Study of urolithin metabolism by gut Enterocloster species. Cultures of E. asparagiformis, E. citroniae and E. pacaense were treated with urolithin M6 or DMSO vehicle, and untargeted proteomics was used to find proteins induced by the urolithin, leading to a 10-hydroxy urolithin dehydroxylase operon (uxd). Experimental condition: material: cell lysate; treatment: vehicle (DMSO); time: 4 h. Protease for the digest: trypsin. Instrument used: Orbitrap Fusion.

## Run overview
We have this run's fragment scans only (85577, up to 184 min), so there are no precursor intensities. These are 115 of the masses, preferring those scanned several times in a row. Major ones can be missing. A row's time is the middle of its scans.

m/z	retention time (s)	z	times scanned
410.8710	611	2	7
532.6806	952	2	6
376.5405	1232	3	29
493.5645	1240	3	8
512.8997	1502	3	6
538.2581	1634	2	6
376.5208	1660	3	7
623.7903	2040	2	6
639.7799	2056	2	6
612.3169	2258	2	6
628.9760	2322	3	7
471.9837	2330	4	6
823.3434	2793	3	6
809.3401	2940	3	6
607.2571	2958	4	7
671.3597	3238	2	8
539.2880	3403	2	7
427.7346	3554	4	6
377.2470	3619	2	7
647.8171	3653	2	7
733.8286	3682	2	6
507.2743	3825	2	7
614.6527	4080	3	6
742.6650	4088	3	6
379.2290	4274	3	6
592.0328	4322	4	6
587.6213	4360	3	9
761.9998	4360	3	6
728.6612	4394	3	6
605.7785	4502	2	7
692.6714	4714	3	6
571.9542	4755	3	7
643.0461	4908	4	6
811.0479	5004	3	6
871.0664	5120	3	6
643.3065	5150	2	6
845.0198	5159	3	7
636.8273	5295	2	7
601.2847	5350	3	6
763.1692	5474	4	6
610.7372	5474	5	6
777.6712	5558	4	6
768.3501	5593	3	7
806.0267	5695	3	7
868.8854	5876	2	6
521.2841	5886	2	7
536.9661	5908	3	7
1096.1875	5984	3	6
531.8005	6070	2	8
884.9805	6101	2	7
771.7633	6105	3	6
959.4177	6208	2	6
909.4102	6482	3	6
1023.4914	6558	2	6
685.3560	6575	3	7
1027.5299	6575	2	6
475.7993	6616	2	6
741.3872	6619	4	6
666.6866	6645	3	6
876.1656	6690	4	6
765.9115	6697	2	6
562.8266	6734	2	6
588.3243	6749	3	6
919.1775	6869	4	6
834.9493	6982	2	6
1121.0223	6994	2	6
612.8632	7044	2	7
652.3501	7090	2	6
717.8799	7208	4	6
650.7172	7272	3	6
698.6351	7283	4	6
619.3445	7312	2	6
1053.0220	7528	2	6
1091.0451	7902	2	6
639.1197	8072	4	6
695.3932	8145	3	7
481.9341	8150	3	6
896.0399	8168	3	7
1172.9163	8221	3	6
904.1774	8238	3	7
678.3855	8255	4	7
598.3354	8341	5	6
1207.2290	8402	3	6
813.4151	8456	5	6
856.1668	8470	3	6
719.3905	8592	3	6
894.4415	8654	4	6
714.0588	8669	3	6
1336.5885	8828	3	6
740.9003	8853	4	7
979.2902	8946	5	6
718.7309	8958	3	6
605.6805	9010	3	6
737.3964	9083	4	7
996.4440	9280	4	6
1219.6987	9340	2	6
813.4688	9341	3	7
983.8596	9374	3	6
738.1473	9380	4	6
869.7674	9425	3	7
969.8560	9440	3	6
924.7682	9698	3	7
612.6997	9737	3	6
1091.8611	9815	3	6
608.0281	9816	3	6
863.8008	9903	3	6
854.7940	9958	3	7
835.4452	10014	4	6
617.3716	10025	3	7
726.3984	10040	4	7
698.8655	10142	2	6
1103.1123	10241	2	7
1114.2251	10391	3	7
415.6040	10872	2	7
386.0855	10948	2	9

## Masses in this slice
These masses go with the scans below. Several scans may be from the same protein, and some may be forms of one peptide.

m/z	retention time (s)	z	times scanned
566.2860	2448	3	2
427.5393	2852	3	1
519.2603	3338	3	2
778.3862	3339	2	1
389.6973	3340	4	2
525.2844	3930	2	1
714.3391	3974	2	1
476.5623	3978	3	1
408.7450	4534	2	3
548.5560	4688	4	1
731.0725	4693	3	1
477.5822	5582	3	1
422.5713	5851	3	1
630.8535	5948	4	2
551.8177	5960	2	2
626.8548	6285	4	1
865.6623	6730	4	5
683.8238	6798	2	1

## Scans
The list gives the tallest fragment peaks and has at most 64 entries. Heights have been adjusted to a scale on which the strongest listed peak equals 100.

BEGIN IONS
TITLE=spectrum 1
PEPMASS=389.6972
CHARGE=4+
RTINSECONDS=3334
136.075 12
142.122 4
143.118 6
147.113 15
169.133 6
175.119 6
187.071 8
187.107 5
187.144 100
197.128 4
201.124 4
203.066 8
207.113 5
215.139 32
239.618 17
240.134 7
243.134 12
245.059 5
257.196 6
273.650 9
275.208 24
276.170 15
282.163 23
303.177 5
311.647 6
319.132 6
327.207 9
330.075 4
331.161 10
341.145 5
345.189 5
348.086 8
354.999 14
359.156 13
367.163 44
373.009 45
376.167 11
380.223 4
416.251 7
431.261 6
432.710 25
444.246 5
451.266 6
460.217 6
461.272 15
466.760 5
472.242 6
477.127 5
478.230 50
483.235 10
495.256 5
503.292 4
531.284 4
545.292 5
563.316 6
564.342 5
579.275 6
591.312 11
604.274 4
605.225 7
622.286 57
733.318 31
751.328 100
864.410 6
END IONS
Matches:
- FKSDITIEC[+58.0055]GEKK, probability 90%
Source protein: HPr family phosphocarrier protein (WMQ36_17140, A0ABV1D8I3, Enterocloster hominis)
Fragment matches: 147.113 y1, 187.071 int(GE), 187.144 int(IT-CO), 197.128 int(IT-H2O), 203.066 int(SD), 215.139 int(IT), 239.618 b4++, 243.134 int(IE), 257.196 y2-H2O, 275.208 y2, 276.170 b2, 311.647 y5++, 330.075 int(EC[+58.0055]G-H2O), 331.161 int(KSD), 345.189 b3-H2O, 348.086 int(EC[+58.0055]G), 367.163 y6-H2O++, 376.167 y6++, 432.710 y7++, 444.246 y4-NH3, 460.217 b4-H2O, 461.272 y4, 477.127 int(EC[+58.0055]GE), 478.230 b4, 483.235 y8++, 563.316 a5, 591.312 b5, 604.274 y5-H2O, 622.286 y5, 733.318 y6-H2O, 751.328 y6, 864.410 y7

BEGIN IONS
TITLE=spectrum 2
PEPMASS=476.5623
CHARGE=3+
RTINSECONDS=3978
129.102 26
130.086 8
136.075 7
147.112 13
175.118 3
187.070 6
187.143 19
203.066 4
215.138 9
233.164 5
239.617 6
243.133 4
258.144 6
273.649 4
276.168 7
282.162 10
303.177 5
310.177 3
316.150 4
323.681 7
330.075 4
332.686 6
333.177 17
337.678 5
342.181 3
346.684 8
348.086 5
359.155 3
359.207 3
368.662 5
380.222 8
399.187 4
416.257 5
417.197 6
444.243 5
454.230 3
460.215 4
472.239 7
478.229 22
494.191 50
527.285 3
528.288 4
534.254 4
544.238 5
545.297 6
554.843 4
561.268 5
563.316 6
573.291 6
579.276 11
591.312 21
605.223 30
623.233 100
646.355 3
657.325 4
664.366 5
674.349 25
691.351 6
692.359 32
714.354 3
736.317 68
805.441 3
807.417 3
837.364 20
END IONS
Compared with scan 1, the neutral mass is about 128.09 Da lighter. Shared peaks include scan 1's b2, b4, b4++, b5 and y1. Shifted by that mass, divided by the ion's charge: scan 1's y4 to 333.177 (y3 here), y5 to 494.191 (y4 here), y6 to 623.233 (y5 here), y7 to 736.317 (y6 here), y7++ to 368.662 (y6++ here).
Matches:
- FKSDITIEC[+58.0055]GEK, probability 90%
Source protein: HPr family phosphocarrier protein (WMQ36_17140, A0ABV1D8I3, Enterocloster hominis)
Fragment matches: 129.102 y1-H2O, 130.086 y1-NH3, 147.112 y1, 187.070 int(GE), 187.143 int(IT-CO), 203.066 int(SD), 215.138 int(IT), 239.617 b4++, 243.133 int(IE), 258.144 y2-H2O, 276.168 b2, 316.150 y3-NH3, 330.075 int(EC[+58.0055]G-H2O), 333.177 y3, 337.678 b6-H2O++, 346.684 b6++, 348.086 int(EC[+58.0055]G), 368.662 y6++, 417.197 int(SDIT), 444.243 int(KSDI), 460.215 b4-H2O, 478.229 b4, 494.191 y4, 563.316 a5, 591.312 b5, 605.223 y5-H2O, 623.233 y5, 664.366 a6, 674.349 b6-H2O, 692.359 b6, 736.317 y6, 805.441 b7, 837.364 y7

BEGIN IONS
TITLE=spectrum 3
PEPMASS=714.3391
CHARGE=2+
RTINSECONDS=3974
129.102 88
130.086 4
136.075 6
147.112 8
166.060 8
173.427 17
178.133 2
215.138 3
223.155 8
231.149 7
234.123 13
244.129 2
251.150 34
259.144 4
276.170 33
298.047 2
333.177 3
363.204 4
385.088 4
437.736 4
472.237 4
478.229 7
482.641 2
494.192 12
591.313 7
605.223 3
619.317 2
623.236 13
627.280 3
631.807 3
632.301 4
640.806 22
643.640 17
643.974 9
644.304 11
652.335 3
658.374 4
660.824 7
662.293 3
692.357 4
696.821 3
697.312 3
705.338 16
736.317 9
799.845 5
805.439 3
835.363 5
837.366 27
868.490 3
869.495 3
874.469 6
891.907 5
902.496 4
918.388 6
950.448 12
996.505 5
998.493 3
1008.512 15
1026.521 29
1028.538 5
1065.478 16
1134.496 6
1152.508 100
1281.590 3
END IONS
Same neutral mass as scan 2, at another charge and at about the same time. Recurring here: scan 2's b6, b7, y1, y3, y4, y5, y6 and y7.
Matches:
- FKSDITIEC[+58.0055]GEK, probability 90%
Source protein: HPr family phosphocarrier protein (WMQ36_17140, A0ABV1D8I3, Enterocloster hominis)
Fragment matches: 129.102 y1-H2O, 130.086 y1-NH3, 147.112 y1, 215.138 int(IT), 259.144 b2-NH3, 276.170 b2, 333.177 y3, 363.204 b3, 478.229 b4, 494.192 y4, 591.313 b5, 605.223 y5-H2O, 623.236 y5, 631.807 y11-H2O++, 640.806 y11++, 692.357 b6, 705.338 p-H2O++, 736.317 y6, 805.439 b7, 837.366 y7, 950.448 y8, 1065.478 y9, 1152.508 b10

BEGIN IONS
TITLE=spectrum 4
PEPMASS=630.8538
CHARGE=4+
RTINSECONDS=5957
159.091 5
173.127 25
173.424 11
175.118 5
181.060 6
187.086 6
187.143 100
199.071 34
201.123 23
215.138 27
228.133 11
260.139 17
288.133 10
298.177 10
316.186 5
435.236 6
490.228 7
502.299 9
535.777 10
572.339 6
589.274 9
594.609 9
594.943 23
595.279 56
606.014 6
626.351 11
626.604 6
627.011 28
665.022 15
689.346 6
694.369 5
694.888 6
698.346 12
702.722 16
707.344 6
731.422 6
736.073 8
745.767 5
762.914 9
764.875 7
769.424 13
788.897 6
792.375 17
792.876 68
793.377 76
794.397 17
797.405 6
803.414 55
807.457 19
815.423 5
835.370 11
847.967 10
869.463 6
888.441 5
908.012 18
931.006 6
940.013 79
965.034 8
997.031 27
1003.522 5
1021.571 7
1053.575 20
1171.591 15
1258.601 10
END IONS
Matches:
- TLTVINPSGLHLRPAGVLSQTAM(+15.99)K, probability 85%
Source protein: HPr family phosphocarrier protein (WMQ36_17140, A0ABV1D8I3, Enterocloster hominis)
Fragment matches: 187.143 a2, 215.138 b2, 228.133 int(AGV), 298.177 b3-H2O, 316.186 b3, 626.351 p-H2O++++, 626.604 p-NH3++++, 627.011 y18+++, 665.022 y19+++, 702.722 y20+++, 762.914 y14++, 769.424 y22+++, 794.397 y7, 847.967 y16++, 908.012 y18-CH4SO++, 931.006 y18-H2O++, 940.013 y18++, 965.034 y19-CH4SO++, 997.031 y19++, 1003.522 y10-H2O, 1021.571 y20-CH4SO++, 1053.575 y20++

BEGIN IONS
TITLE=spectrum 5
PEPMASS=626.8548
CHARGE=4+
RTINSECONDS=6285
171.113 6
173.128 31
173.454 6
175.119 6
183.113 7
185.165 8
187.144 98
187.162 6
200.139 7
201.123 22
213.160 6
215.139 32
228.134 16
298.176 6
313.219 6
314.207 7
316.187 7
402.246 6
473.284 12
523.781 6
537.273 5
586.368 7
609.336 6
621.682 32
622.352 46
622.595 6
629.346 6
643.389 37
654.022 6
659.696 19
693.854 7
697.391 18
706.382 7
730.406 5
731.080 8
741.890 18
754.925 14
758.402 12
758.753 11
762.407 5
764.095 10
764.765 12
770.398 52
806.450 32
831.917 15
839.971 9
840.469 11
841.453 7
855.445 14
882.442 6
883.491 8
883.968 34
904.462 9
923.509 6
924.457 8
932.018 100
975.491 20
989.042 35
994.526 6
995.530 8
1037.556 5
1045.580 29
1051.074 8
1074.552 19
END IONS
Against scan 4, the neutral mass is about 16.00 Da lighter. The peaks in common include scan 4's b2 and b3. Shifted by that mass, divided by the ion's charge: that scan's y14++ to 754.925, y16++ to 839.971, y18++ to 932.018, y18+++ to 621.682, y19++ to 989.042.
Matches:
- TLTVINPSGLHLRPAGVLSQTAMK, probability 90%
Source protein: HPr family phosphocarrier protein (WMQ36_17140, A0ABV1D8I3, Enterocloster hominis)
Fragment matches: 171.113 int(GL), 173.128 int(TV-CO), 183.113 int(TV-H2O), 185.165 int(VI-CO), 187.144 a2, 200.139 int(IN-CO), 201.123 int(TV), 213.160 int(VI), 215.139 b2, 228.134 int(IN), 298.176 b3-H2O, 314.207 int(LTV), 316.187 b3, 621.682 y18+++, 622.352 p-H2O++++, 622.595 p-NH3++++, 659.696 y19+++, 697.391 y20+++, 730.406 y21+++, 754.925 y14++, 764.095 y22+++, 839.971 y16++, 840.469 y16++ M+1, 883.491 b9, 923.509 y18-NH3++, 932.018 y18++, 989.042 y19++, 1045.580 y20++

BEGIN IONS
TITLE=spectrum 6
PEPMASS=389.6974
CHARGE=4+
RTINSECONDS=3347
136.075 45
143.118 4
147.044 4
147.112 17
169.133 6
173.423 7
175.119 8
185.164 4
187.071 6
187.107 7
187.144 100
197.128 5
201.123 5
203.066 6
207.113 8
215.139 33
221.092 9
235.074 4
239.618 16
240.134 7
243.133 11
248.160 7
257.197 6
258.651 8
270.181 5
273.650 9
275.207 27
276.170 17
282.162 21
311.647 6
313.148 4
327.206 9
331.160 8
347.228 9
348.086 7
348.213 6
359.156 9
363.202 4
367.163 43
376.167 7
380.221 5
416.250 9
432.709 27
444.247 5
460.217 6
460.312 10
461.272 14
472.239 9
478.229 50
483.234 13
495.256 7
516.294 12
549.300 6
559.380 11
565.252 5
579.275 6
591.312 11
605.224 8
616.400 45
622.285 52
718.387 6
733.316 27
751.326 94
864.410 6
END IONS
The same precursor as scan 1 and at about the same time. Recurring here: that scan's y4, y5, y5++, y6, y6++, y7, y7++ and y8++.
Matches:
- FKSDITIEC[+58.0055]GEKK, probability 90%
Source protein: HPr family phosphocarrier protein (WMQ36_17140, A0ABV1D8I3, Enterocloster hominis)
Fragment matches: 147.112 y1, 187.071 int(GE), 187.144 int(IT-CO), 197.128 int(IT-H2O), 203.066 int(SD), 215.139 int(IT), 239.618 b4++, 243.133 int(IE), 257.197 y2-H2O, 275.207 y2, 276.170 b2, 311.647 y5++, 313.148 int(KSD-H2O), 331.160 int(KSD), 348.086 int(EC[+58.0055]G), 363.202 b3, 367.163 y6-H2O++, 376.167 y6++, 432.709 y7++, 444.247 y4-NH3, 460.217 b4-H2O, 461.272 y4, 478.229 b4, 483.234 y8++, 591.312 b5, 622.285 y5, 733.316 y6-H2O, 751.326 y6, 864.410 y7

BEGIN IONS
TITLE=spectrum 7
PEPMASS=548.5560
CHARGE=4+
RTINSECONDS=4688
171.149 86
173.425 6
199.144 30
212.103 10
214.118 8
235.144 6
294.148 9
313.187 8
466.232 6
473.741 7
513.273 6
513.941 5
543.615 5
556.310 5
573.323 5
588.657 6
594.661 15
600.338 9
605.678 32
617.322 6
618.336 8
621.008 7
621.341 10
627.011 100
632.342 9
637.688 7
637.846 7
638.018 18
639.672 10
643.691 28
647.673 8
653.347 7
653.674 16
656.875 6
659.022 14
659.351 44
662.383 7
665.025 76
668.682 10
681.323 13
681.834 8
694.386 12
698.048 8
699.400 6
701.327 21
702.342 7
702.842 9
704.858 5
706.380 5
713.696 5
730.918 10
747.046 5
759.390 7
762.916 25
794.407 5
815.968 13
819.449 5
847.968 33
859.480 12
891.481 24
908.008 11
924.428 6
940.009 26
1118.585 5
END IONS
Matches:
- VVNPSGLHLRPAGVLSQTAM(+15.99)K, probability 99%
Source protein: a variant or close relative of HPr family phosphocarrier protein (WMQ36_17140, A0ABV1D8I3, Enterocloster hominis)
Fragment matches: 171.149 a2, 199.144 b2, 212.103 int(NP), 214.118 int(VN), 294.148 y2, 313.187 b3, 466.232 y4, 594.661 y17+++, 617.322 y6-CH4SO, 627.011 y18+++, 637.846 y12++, 665.025 y19+++, 681.323 y6, 694.386 y13++, 698.048 y20+++, 699.400 b14++, 730.918 y14-CH4SO++, 762.916 y14++, 794.407 y7, 815.968 y16-CH4SO++, 847.968 y16++, 891.481 y17++, 908.008 y18-CH4SO++, 940.009 y18++, 1118.585 y11

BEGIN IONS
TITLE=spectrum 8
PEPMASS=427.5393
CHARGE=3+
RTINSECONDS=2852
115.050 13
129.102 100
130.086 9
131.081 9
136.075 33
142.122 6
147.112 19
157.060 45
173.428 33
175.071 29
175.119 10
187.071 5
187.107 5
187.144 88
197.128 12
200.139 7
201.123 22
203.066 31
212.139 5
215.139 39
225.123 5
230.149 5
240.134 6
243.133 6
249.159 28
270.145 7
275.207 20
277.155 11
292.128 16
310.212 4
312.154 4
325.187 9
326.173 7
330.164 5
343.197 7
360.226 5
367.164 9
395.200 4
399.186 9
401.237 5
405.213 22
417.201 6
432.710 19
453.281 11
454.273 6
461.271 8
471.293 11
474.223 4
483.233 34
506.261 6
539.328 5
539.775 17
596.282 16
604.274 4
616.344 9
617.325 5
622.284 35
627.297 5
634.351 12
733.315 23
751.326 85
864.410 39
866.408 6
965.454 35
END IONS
Compared with scan 1, this peptide measures about 275.16 Da lighter. Shared peaks include scan 1's y1, y2, y4, y5, y6, y7, y7++ and y8++. Moved by the same mass: that scan's b4 to 203.066 (b2 here).
Matches:
- SDITIEC[+58.0055]GEKK, probability 90%
Source protein: HPr family phosphocarrier protein (WMQ36_17140, A0ABV1D8I3, Enterocloster hominis)
Fragment matches: 129.102 y1-H2O, 130.086 y1-NH3, 147.112 y1, 175.071 a2, 203.066 b2, 275.207 y2, 312.154 int(DIT-H2O), 330.164 int(DIT), 367.164 y6-H2O++, 399.186 b4-H2O, 417.201 b4, 432.710 y7++, 461.271 y4, 474.223 y8-H2O++, 483.233 y8++, 539.775 y9++, 604.274 y5-H2O, 622.284 y5, 733.315 y6-H2O, 751.326 y6, 864.410 y7, 965.454 y8

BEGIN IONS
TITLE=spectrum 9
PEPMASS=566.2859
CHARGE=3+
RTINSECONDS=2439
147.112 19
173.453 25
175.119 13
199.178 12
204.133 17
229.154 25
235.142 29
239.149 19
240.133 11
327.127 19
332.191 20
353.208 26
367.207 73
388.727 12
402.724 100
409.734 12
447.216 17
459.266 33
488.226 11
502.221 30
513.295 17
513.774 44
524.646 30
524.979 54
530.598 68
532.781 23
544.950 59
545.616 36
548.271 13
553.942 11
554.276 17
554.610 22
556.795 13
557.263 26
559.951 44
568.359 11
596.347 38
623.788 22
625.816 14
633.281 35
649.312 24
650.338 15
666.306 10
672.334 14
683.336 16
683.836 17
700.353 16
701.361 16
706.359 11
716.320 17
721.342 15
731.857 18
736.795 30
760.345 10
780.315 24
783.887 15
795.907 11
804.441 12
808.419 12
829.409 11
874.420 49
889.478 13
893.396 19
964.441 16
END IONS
Matches:
- VRPGSVHALM(+15.99)GEN(+0.98)GAGK, probability 99%
Source protein: Ribose/galactose/methyl galactoside import ATP-binding protein (CLOSTASPAR_03034, C0D197, [Clostridium] asparagiforme)
Fragment matches: 147.112 y1, 204.133 y2, 239.149 b2-NH3, 332.191 y4, 367.207 b7++, 402.724 b8++, 447.216 y5, 459.266 b9++, 532.781 b10++, 544.950 p-CH4SO+++, 596.347 b6, 625.816 b12++, 633.281 y7, 683.336 b13++, 683.836 b13++ M+1, 716.320 y8-CH4SO, 721.342 y15++, 780.315 y8, 804.441 b8, 893.396 y9, 964.441 y10

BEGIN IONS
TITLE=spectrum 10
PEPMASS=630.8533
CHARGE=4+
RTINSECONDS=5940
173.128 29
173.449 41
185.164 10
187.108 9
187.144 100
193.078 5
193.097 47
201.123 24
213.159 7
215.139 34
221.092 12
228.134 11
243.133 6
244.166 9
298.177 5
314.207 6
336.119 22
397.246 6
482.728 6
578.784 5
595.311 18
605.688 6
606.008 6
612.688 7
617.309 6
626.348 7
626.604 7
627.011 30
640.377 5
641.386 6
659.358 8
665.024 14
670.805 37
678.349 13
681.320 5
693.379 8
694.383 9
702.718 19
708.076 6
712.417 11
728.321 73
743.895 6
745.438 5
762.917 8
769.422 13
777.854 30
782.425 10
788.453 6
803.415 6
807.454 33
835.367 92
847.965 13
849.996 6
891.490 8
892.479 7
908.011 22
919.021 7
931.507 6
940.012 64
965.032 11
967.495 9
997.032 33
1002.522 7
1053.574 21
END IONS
The same precursor as scan 4 and at about the same time. The peaks in common include scan 4's y16++, y18++, y18+++, y19++, y19+++, y20++, y20+++ and y22+++.
Matches:
- TLTVINPSGLHLRPAGVLSQTAM(+15.99)K, probability 90%
Source protein: HPr family phosphocarrier protein (WMQ36_17140, A0ABV1D8I3, Enterocloster hominis)
Fragment matches: 187.144 a2, 215.139 b2, 228.134 int(AGV), 298.177 b3-H2O, 314.207 int(LTV), 397.246 b4-H2O, 626.348 p-H2O++++, 626.604 p-H2O++++ M+1, 627.011 y18+++, 665.024 y19+++, 681.320 y6, 694.383 y13++, 702.718 y20+++, 762.917 y14++, 769.422 y22+++, 847.965 y16++, 891.490 y17++, 908.011 y18-CH4SO++, 931.507 y18-NH3++, 940.012 y18++, 965.032 y19-CH4SO++, 997.032 y19++, 1053.574 y20++

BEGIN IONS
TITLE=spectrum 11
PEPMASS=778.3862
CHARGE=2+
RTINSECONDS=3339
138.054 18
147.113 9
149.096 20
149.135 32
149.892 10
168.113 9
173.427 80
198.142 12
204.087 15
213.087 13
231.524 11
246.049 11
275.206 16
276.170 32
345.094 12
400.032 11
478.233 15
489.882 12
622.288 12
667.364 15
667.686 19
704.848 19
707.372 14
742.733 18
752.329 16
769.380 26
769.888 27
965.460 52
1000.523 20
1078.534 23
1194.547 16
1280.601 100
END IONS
Same neutral mass as scan 1, in a different charge state and at about the same time. Shared peaks include that scan's b2, b4, y1, y2 and y5.
Matches:
- FKSDITIEC[+58.0055]GEKK, probability 90%
Source protein: HPr family phosphocarrier protein (WMQ36_17140, A0ABV1D8I3, Enterocloster hominis)
Fragment matches: 147.113 y1, 275.206 y2, 276.170 b2, 478.233 b4, 622.288 y5, 704.848 y12++, 769.380 p-H2O++, 769.888 p-NH3++, 965.460 y8, 1078.534 y9, 1280.601 y11

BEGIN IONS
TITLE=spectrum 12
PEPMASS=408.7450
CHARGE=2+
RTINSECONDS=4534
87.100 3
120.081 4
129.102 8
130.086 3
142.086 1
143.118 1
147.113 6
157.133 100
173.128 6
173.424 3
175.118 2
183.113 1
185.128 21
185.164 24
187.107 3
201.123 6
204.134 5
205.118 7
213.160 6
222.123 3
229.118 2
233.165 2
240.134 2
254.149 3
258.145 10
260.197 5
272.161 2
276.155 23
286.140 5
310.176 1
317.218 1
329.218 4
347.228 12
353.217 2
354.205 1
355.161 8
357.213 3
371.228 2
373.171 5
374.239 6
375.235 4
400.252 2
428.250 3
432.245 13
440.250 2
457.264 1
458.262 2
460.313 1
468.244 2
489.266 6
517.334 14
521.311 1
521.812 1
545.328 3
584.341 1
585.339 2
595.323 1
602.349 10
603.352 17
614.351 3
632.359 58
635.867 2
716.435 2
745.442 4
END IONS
Matches:
- ALDGISLK, probability 99%
Source protein: Ribose/galactose/methyl galactoside import ATP-binding protein (CLOSTASPAR_03034, C0D197, [Clostridium] asparagiforme)
Fragment matches: 129.102 y1-H2O, 130.086 y1-NH3, 147.113 y1, 157.133 a2, 173.128 int(IS-CO), 183.113 int(IS-H2O), 185.128 b2, 201.123 int(IS), 229.118 int(LD), 240.134 int(GIS-H2O), 258.145 int(GIS), 260.197 y2, 272.161 a3, 286.140 int(LDG), 329.218 y3-H2O, 347.228 y3, 371.228 int(GISL), 373.171 int(DGIS), 460.313 y4, 517.334 y5, 614.351 y6-H2O, 632.359 y6, 745.442 y7

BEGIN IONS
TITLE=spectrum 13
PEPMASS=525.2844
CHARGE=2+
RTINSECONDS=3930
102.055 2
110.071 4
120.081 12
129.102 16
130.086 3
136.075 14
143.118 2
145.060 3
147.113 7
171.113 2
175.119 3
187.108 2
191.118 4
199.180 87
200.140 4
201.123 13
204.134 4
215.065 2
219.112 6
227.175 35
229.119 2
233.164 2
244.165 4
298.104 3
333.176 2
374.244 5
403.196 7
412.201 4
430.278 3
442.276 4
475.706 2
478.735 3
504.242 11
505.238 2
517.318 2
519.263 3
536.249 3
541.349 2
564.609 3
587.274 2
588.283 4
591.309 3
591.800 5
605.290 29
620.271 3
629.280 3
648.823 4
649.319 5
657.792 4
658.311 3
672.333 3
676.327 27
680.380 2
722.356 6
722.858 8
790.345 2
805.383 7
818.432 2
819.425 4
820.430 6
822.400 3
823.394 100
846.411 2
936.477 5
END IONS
Matches:
- IIFATGNEGK, probability 99%
Source protein: dITP/XTP pyrophosphatase (rdgB, A0A3E2VJM6, Enterocloster citroniae)
Fragment matches: 102.055 immonium E, 120.081 immonium F, 129.102 y1-H2O, 130.086 y1-NH3, 147.113 y1, 187.108 y2-NH3, 191.118 int(FA-CO), 199.180 a2, 204.134 y2, 219.112 int(FA), 227.175 b2, 333.176 y3, 374.244 b3, 403.196 y8-H2O++, 412.201 y8++, 504.242 y5, 587.274 y6-H2O, 605.290 y6, 658.311 y7-H2O, 676.327 y7, 805.383 y8-H2O, 823.394 y8, 936.477 y9

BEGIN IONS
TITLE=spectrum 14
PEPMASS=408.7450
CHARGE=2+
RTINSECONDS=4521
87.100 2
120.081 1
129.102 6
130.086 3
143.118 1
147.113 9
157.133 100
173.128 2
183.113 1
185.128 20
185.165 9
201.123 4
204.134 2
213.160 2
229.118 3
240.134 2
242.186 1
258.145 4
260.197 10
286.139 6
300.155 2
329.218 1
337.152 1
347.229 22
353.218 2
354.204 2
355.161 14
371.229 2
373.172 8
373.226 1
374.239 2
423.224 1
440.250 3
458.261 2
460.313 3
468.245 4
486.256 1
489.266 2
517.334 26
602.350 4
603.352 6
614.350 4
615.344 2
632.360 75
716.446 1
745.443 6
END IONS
Same precursor as scan 12 and at about the same time. Recurring here: that scan's b2, y1, y2, y3, y4, y5, y6 and y7.
Matches:
- ALDGISLK, probability 99%
Source protein: Ribose/galactose/methyl galactoside import ATP-binding protein (CLOSTASPAR_03034, C0D197, [Clostridium] asparagiforme)
Fragment matches: 129.102 y1-H2O, 130.086 y1-NH3, 147.113 y1, 157.133 a2, 173.128 int(IS-CO), 183.113 int(IS-H2O), 185.128 b2, 201.123 int(IS), 229.118 int(LD), 240.134 int(GIS-H2O), 242.186 y2-H2O, 258.145 int(GIS), 260.197 y2, 286.139 int(LDG), 300.155 b3, 329.218 y3-H2O, 347.229 y3, 371.229 int(GISL), 373.172 int(DGIS), 373.226 y7++, 460.313 y4, 517.334 y5, 614.350 y6-H2O, 632.360 y6, 745.443 y7

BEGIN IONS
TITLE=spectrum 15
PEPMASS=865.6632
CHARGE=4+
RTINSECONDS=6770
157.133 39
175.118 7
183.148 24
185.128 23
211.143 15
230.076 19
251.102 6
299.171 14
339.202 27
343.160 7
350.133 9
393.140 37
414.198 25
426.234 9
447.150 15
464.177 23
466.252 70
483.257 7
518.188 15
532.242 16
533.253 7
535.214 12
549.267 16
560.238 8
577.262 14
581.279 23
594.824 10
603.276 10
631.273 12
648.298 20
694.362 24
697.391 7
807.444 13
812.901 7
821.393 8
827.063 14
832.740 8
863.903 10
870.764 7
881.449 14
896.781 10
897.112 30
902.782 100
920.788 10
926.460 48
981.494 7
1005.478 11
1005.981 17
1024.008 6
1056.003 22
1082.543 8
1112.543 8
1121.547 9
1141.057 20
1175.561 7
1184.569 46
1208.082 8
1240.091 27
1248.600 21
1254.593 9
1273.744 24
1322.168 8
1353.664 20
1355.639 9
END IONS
Matches: unknown

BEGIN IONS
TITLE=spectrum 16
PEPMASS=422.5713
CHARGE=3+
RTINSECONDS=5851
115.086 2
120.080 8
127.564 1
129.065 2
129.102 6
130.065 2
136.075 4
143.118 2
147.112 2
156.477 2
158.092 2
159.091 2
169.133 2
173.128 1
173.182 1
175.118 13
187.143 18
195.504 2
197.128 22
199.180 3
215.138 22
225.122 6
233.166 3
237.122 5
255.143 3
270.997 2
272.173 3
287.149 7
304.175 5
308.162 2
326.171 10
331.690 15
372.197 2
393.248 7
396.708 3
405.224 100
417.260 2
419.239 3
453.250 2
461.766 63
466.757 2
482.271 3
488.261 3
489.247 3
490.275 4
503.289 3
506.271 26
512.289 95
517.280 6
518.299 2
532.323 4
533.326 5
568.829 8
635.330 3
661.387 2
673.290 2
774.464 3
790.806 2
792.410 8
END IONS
Matches:
- ELTLFRPSFR, probability 99%
Source protein: YxjI (CLOSTASPAR_04841, C0D6E4, [Clostridium] asparagiforme)
Fragment matches: 120.080 immonium F, 158.092 y1-NH3, 175.118 y1, 215.138 a2, 225.122 b2-H2O, 304.175 y2-H2O, 326.171 b3-H2O, 331.690 y5++, 396.708 y6-NH3++, 405.224 y6++, 417.260 int(LFR), 453.250 y7-NH3++, 461.766 y7++, 488.261 y4-H2O, 489.247 y4-NH3, 503.289 y8-H2O++, 506.271 y4, 512.289 y8++, 568.829 y9++, 792.410 y6-NH3

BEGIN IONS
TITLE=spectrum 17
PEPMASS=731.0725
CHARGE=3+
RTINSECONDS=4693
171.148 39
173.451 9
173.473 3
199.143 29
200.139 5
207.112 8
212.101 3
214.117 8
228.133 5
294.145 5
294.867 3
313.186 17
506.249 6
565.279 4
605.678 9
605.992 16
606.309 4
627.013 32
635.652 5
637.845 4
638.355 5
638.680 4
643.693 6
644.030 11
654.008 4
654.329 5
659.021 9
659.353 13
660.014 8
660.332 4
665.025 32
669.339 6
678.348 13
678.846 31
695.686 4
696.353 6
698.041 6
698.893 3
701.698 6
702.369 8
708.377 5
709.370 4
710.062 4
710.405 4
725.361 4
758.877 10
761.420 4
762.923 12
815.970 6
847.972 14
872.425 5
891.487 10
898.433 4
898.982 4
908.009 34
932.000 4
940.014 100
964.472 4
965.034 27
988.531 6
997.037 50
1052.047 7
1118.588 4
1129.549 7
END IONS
The same neutral mass as scan 7, in a different charge state and at about the same time. The peaks in common include that scan's y11, y12++, y14++, y16++, y17++, y18++, y18+++ and y19+++.
Matches:
- VVNPSGLHLRPAGVLSQTAM(+15.99)K, probability 90%
Source protein: a variant or close relative of HPr family phosphocarrier protein (WMQ36_17140, A0ABV1D8I3, Enterocloster hominis)
Fragment matches: 171.148 a2, 199.143 b2, 228.133 int(AGV), 294.145 y2, 313.186 b3, 627.013 y18+++, 637.845 y12++, 665.025 y19+++, 762.923 y14++, 815.970 y16-CH4SO++, 847.972 y16++, 891.487 y17++, 908.009 y18-CH4SO++, 940.014 y18++, 965.034 y19-CH4SO++, 988.531 y19-NH3++, 997.037 y19++, 1118.588 y11

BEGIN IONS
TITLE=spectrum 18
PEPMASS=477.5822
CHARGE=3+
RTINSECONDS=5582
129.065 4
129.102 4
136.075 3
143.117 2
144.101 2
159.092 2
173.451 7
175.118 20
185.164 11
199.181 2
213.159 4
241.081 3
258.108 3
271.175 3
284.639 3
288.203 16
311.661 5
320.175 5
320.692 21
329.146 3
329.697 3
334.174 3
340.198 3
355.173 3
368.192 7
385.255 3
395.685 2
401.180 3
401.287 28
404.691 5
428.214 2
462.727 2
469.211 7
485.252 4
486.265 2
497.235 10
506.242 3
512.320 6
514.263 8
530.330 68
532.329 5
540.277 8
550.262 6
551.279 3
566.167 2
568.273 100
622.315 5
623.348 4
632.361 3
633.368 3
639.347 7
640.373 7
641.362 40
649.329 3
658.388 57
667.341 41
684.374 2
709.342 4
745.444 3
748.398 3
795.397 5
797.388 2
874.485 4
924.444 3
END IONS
Matches: no confident match

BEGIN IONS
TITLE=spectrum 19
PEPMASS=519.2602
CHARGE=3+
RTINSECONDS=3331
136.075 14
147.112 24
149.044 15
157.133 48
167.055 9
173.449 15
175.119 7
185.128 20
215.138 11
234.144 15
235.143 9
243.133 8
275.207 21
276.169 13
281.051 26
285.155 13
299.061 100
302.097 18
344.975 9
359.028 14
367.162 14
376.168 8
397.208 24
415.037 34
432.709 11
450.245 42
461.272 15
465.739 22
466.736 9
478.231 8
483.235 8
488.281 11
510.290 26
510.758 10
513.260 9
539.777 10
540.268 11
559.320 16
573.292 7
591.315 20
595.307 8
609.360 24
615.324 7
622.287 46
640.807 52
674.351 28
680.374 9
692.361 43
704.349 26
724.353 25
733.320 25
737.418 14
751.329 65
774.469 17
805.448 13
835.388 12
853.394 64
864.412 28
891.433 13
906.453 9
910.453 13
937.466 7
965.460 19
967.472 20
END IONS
The same neutral mass as scan 1, at another charge and at about the same time. Recurring here: scan 1's y2, y4, y5, y6, y6++, y7, y7++ and y8++.
Matches:
- FKSDITIEC[+58.0055]GEKK, probability 90%
Source protein: HPr family phosphocarrier protein (WMQ36_17140, A0ABV1D8I3, Enterocloster hominis)
Fragment matches: 147.112 y1, 275.207 y2, 276.169 b2, 367.162 y6-H2O++, 376.168 y6++, 432.709 y7++, 461.272 y4, 478.231 b4, 483.235 y8++, 513.260 p-H2O+++, 539.777 y9++, 591.315 b5, 622.287 y5, 640.807 y11++, 674.351 b6-H2O, 692.361 b6, 733.320 y6-H2O, 751.329 y6, 805.448 b7, 864.412 y7, 965.460 y8

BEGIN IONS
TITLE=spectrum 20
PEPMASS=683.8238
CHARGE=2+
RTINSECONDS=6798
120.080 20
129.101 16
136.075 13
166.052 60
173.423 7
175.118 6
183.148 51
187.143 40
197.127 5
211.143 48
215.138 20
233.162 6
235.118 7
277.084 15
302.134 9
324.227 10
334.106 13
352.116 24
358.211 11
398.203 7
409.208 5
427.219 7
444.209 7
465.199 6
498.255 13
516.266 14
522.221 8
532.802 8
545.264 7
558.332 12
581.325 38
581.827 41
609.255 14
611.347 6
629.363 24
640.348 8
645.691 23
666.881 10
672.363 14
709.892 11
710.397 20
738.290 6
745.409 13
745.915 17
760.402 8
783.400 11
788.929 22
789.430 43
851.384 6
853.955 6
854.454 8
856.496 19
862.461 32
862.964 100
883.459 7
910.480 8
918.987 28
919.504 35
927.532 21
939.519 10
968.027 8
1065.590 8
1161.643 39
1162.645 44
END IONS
Matches:
- TLTEAIESGLGEM(+15.99), probability 99%
Source protein: HPr family phosphocarrier protein (WMQ36_17140, A0ABV1D8I3, Enterocloster hominis)
Fragment matches: 166.052 y1, 187.143 a2, 197.127 b2-H2O, 215.138 b2, 277.084 y2-H2O, 302.134 int(TEA), 334.106 y3-H2O, 352.116 y3, 427.219 b4-H2O, 465.199 y4, 498.255 b5-H2O, 516.266 b5, 522.221 y5, 609.255 y6, 611.347 b6-H2O, 629.363 b6, 738.290 y7, 851.384 y8
Probably mixed in: LPIFSASGLPHANLAAQIAR [z=3] - 175.118 y1, 211.143 b2, 324.227 b3, 558.332 y5, 856.496 y8, 927.532 y9, 1161.643 y11

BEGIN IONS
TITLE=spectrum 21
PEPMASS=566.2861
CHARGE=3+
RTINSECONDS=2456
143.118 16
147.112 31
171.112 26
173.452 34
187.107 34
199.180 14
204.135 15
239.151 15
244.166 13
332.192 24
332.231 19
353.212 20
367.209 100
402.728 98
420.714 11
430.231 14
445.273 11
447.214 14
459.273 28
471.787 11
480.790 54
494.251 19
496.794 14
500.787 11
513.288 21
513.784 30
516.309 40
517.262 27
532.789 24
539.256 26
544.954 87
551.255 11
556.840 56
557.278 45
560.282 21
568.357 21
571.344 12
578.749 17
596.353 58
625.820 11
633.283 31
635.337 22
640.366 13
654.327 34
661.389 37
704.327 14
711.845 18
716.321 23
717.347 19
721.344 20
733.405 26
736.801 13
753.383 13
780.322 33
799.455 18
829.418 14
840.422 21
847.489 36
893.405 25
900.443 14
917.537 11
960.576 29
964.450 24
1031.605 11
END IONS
Same precursor as scan 9 and at about the same time. Recurring here: that scan's y1, y2, y4, y7, y8, y9, y10 and y15++.
Matches:
- VRPGSVHALM(+15.99)GEN(+0.98)GAGK, probability 99%
Source protein: Ribose/galactose/methyl galactoside import ATP-binding protein (CLOSTASPAR_03034, C0D197, [Clostridium] asparagiforme)
Fragment matches: 147.112 y1, 187.107 y2-NH3, 204.135 y2, 239.151 b2-NH3, 332.192 y4, 367.209 b7++, 402.728 b8++, 459.273 b9++, 532.789 b10++, 544.954 p-CH4SO+++, 551.255 y11++, 560.282 p-H2O+++, 568.357 a6, 596.353 b6, 625.820 b12++, 633.283 y7, 711.845 b14++, 716.321 y8-CH4SO, 721.344 y15++, 733.405 b7, 780.322 y8, 893.405 y9, 900.443 y10-CH4SO, 917.537 b9, 964.450 y10

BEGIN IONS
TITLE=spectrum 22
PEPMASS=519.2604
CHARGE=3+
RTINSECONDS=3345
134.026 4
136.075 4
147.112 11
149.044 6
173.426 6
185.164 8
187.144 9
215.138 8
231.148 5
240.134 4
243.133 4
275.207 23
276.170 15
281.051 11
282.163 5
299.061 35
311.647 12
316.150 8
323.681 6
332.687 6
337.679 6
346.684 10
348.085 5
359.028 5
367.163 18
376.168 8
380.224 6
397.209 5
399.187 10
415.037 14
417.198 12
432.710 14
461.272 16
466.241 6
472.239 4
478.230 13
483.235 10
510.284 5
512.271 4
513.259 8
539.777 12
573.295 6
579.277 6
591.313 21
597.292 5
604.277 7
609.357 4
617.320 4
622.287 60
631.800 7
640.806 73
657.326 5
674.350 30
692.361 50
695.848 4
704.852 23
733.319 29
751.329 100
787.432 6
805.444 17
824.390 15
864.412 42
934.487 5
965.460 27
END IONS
The same neutral mass as scan 1, at another charge and at about the same time. Recurring here: that scan's y4, y5, y5++, y6, y6++, y7, y7++ and y8++.
Matches:
- FKSDITIEC[+58.0055]GEKK, probability 90%
Source protein: HPr family phosphocarrier protein (WMQ36_17140, A0ABV1D8I3, Enterocloster hominis)
Fragment matches: 147.112 y1, 187.144 int(IT-CO), 215.138 int(IT), 243.133 int(IE), 275.207 y2, 276.170 b2, 311.647 y5++, 316.150 int(SDI), 337.679 b6-H2O++, 346.684 b6++, 348.085 int(EC[+58.0055]G), 367.163 y6-H2O++, 376.168 y6++, 417.198 int(SDIT), 432.710 y7++, 461.272 y4, 478.230 b4, 483.235 y8++, 513.259 p-H2O+++, 539.777 y9++, 591.313 b5, 597.292 y10++, 604.277 y5-H2O, 622.287 y5, 631.800 y11-H2O++, 640.806 y11++, 674.350 b6-H2O, 692.361 b6, 695.848 y12-H2O++, 704.852 y12++, 733.319 y6-H2O, 751.329 y6, 787.432 b7-H2O, 805.444 b7, 864.412 y7, 934.487 b8, 965.460 y8

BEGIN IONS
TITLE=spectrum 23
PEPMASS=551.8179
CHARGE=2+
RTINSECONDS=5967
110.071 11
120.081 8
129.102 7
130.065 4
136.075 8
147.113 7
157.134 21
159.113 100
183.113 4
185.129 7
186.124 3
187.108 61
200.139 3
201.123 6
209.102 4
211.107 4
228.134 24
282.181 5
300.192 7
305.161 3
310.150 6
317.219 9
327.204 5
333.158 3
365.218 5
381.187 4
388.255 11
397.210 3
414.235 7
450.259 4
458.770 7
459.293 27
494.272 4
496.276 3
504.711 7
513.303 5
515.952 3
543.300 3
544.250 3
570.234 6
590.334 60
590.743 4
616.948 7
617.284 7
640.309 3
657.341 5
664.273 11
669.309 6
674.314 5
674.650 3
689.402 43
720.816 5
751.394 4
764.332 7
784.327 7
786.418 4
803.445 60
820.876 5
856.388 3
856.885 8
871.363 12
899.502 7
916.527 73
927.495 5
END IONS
Matches:
- SVLNVMAAGIK, probability 99%
Source protein: HPr family phosphocarrier protein (WMQ36_17140, A0ABV1D8I3, Enterocloster hominis)
Fragment matches: 129.102 y1-H2O, 147.113 y1, 159.113 a2, 187.108 b2, 200.139 int(LN-CO), 228.134 int(LN), 282.181 b3-H2O, 300.192 b3, 317.219 y3, 327.204 int(VLN), 388.255 y4, 397.210 b4-NH3, 414.235 b4, 450.259 y9-NH3++, 458.770 y9++, 459.293 y5, 496.276 b5-NH3, 513.303 b5, 543.300 p-NH3++, 590.334 y6, 689.402 y7, 786.418 b8, 803.445 y8, 899.502 y9-NH3, 916.527 y9

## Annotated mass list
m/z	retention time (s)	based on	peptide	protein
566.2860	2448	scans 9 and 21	VRPGSVHALM(+15.99)GEN(+0.98)GAGK	Ribose/galactose/methyl galactoside import ATP-binding protein (C0D197)
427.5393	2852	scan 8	SDITIEC[+58.0055]GEKK	HPr family phosphocarrier protein (A0ABV1D8I3)
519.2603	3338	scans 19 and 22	FKSDITIEC[+58.0055]GEKK	HPr family phosphocarrier protein (A0ABV1D8I3)
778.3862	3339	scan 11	FKSDITIEC[+58.0055]GEKK	HPr family phosphocarrier protein (A0ABV1D8I3)
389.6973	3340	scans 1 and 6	FKSDITIEC[+58.0055]GEKK	HPr family phosphocarrier protein (A0ABV1D8I3)
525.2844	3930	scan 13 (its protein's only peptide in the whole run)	IIFATGNEGK	rdgB (rests on one peptide)
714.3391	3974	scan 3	FKSDITIEC[+58.0055]GEK	HPr family phosphocarrier protein (A0ABV1D8I3)
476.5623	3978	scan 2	FKSDITIEC[+58.0055]GEK	HPr family phosphocarrier protein (A0ABV1D8I3)
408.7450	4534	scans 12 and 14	ALDGISLK	Ribose/galactose/methyl galactoside import ATP-binding protein (C0D197)
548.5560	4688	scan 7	VVNPSGLHLRPAGVLSQTAM(+15.99)K	a variant or close relative of HPr family phosphocarrier protein (A0ABV1D8I3)
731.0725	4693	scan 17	VVNPSGLHLRPAGVLSQTAM(+15.99)K	a variant or close relative of HPr family phosphocarrier protein (A0ABV1D8I3)
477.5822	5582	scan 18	unassigned	-
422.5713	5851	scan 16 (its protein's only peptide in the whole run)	ELTLFRPSFR	YxjI (C0D6E4) (rests on one peptide)
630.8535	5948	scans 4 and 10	TLTVINPSGLHLRPAGVLSQTAM(+15.99)K	HPr family phosphocarrier protein (A0ABV1D8I3)
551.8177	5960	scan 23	SVLNVMAAGIK	HPr family phosphocarrier protein (A0ABV1D8I3)
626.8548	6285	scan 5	TLTVINPSGLHLRPAGVLSQTAMK	HPr family phosphocarrier protein (A0ABV1D8I3)
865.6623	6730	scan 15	unassigned	-
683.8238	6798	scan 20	TLTEAIESGLGEM(+15.99)	HPr family phosphocarrier protein (A0ABV1D8I3)

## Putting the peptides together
- Scans 1, 2, 3, 4, 5, 6, 7, 8, 10, 11, 17, 19, 20, 22 and 23: 7 peptides of HPr family phosphocarrier protein (WMQ36_17140, A0ABV1D8I3, Enterocloster hominis) or of its close relatives.
- Scans 9, 12, 14 and 21: 2 peptides of Ribose/galactose/methyl galactoside import ATP-binding protein (CLOSTASPAR_03034, C0D197, [Clostridium] asparagiforme). These scans cover residues 26-50 of its 74 residues.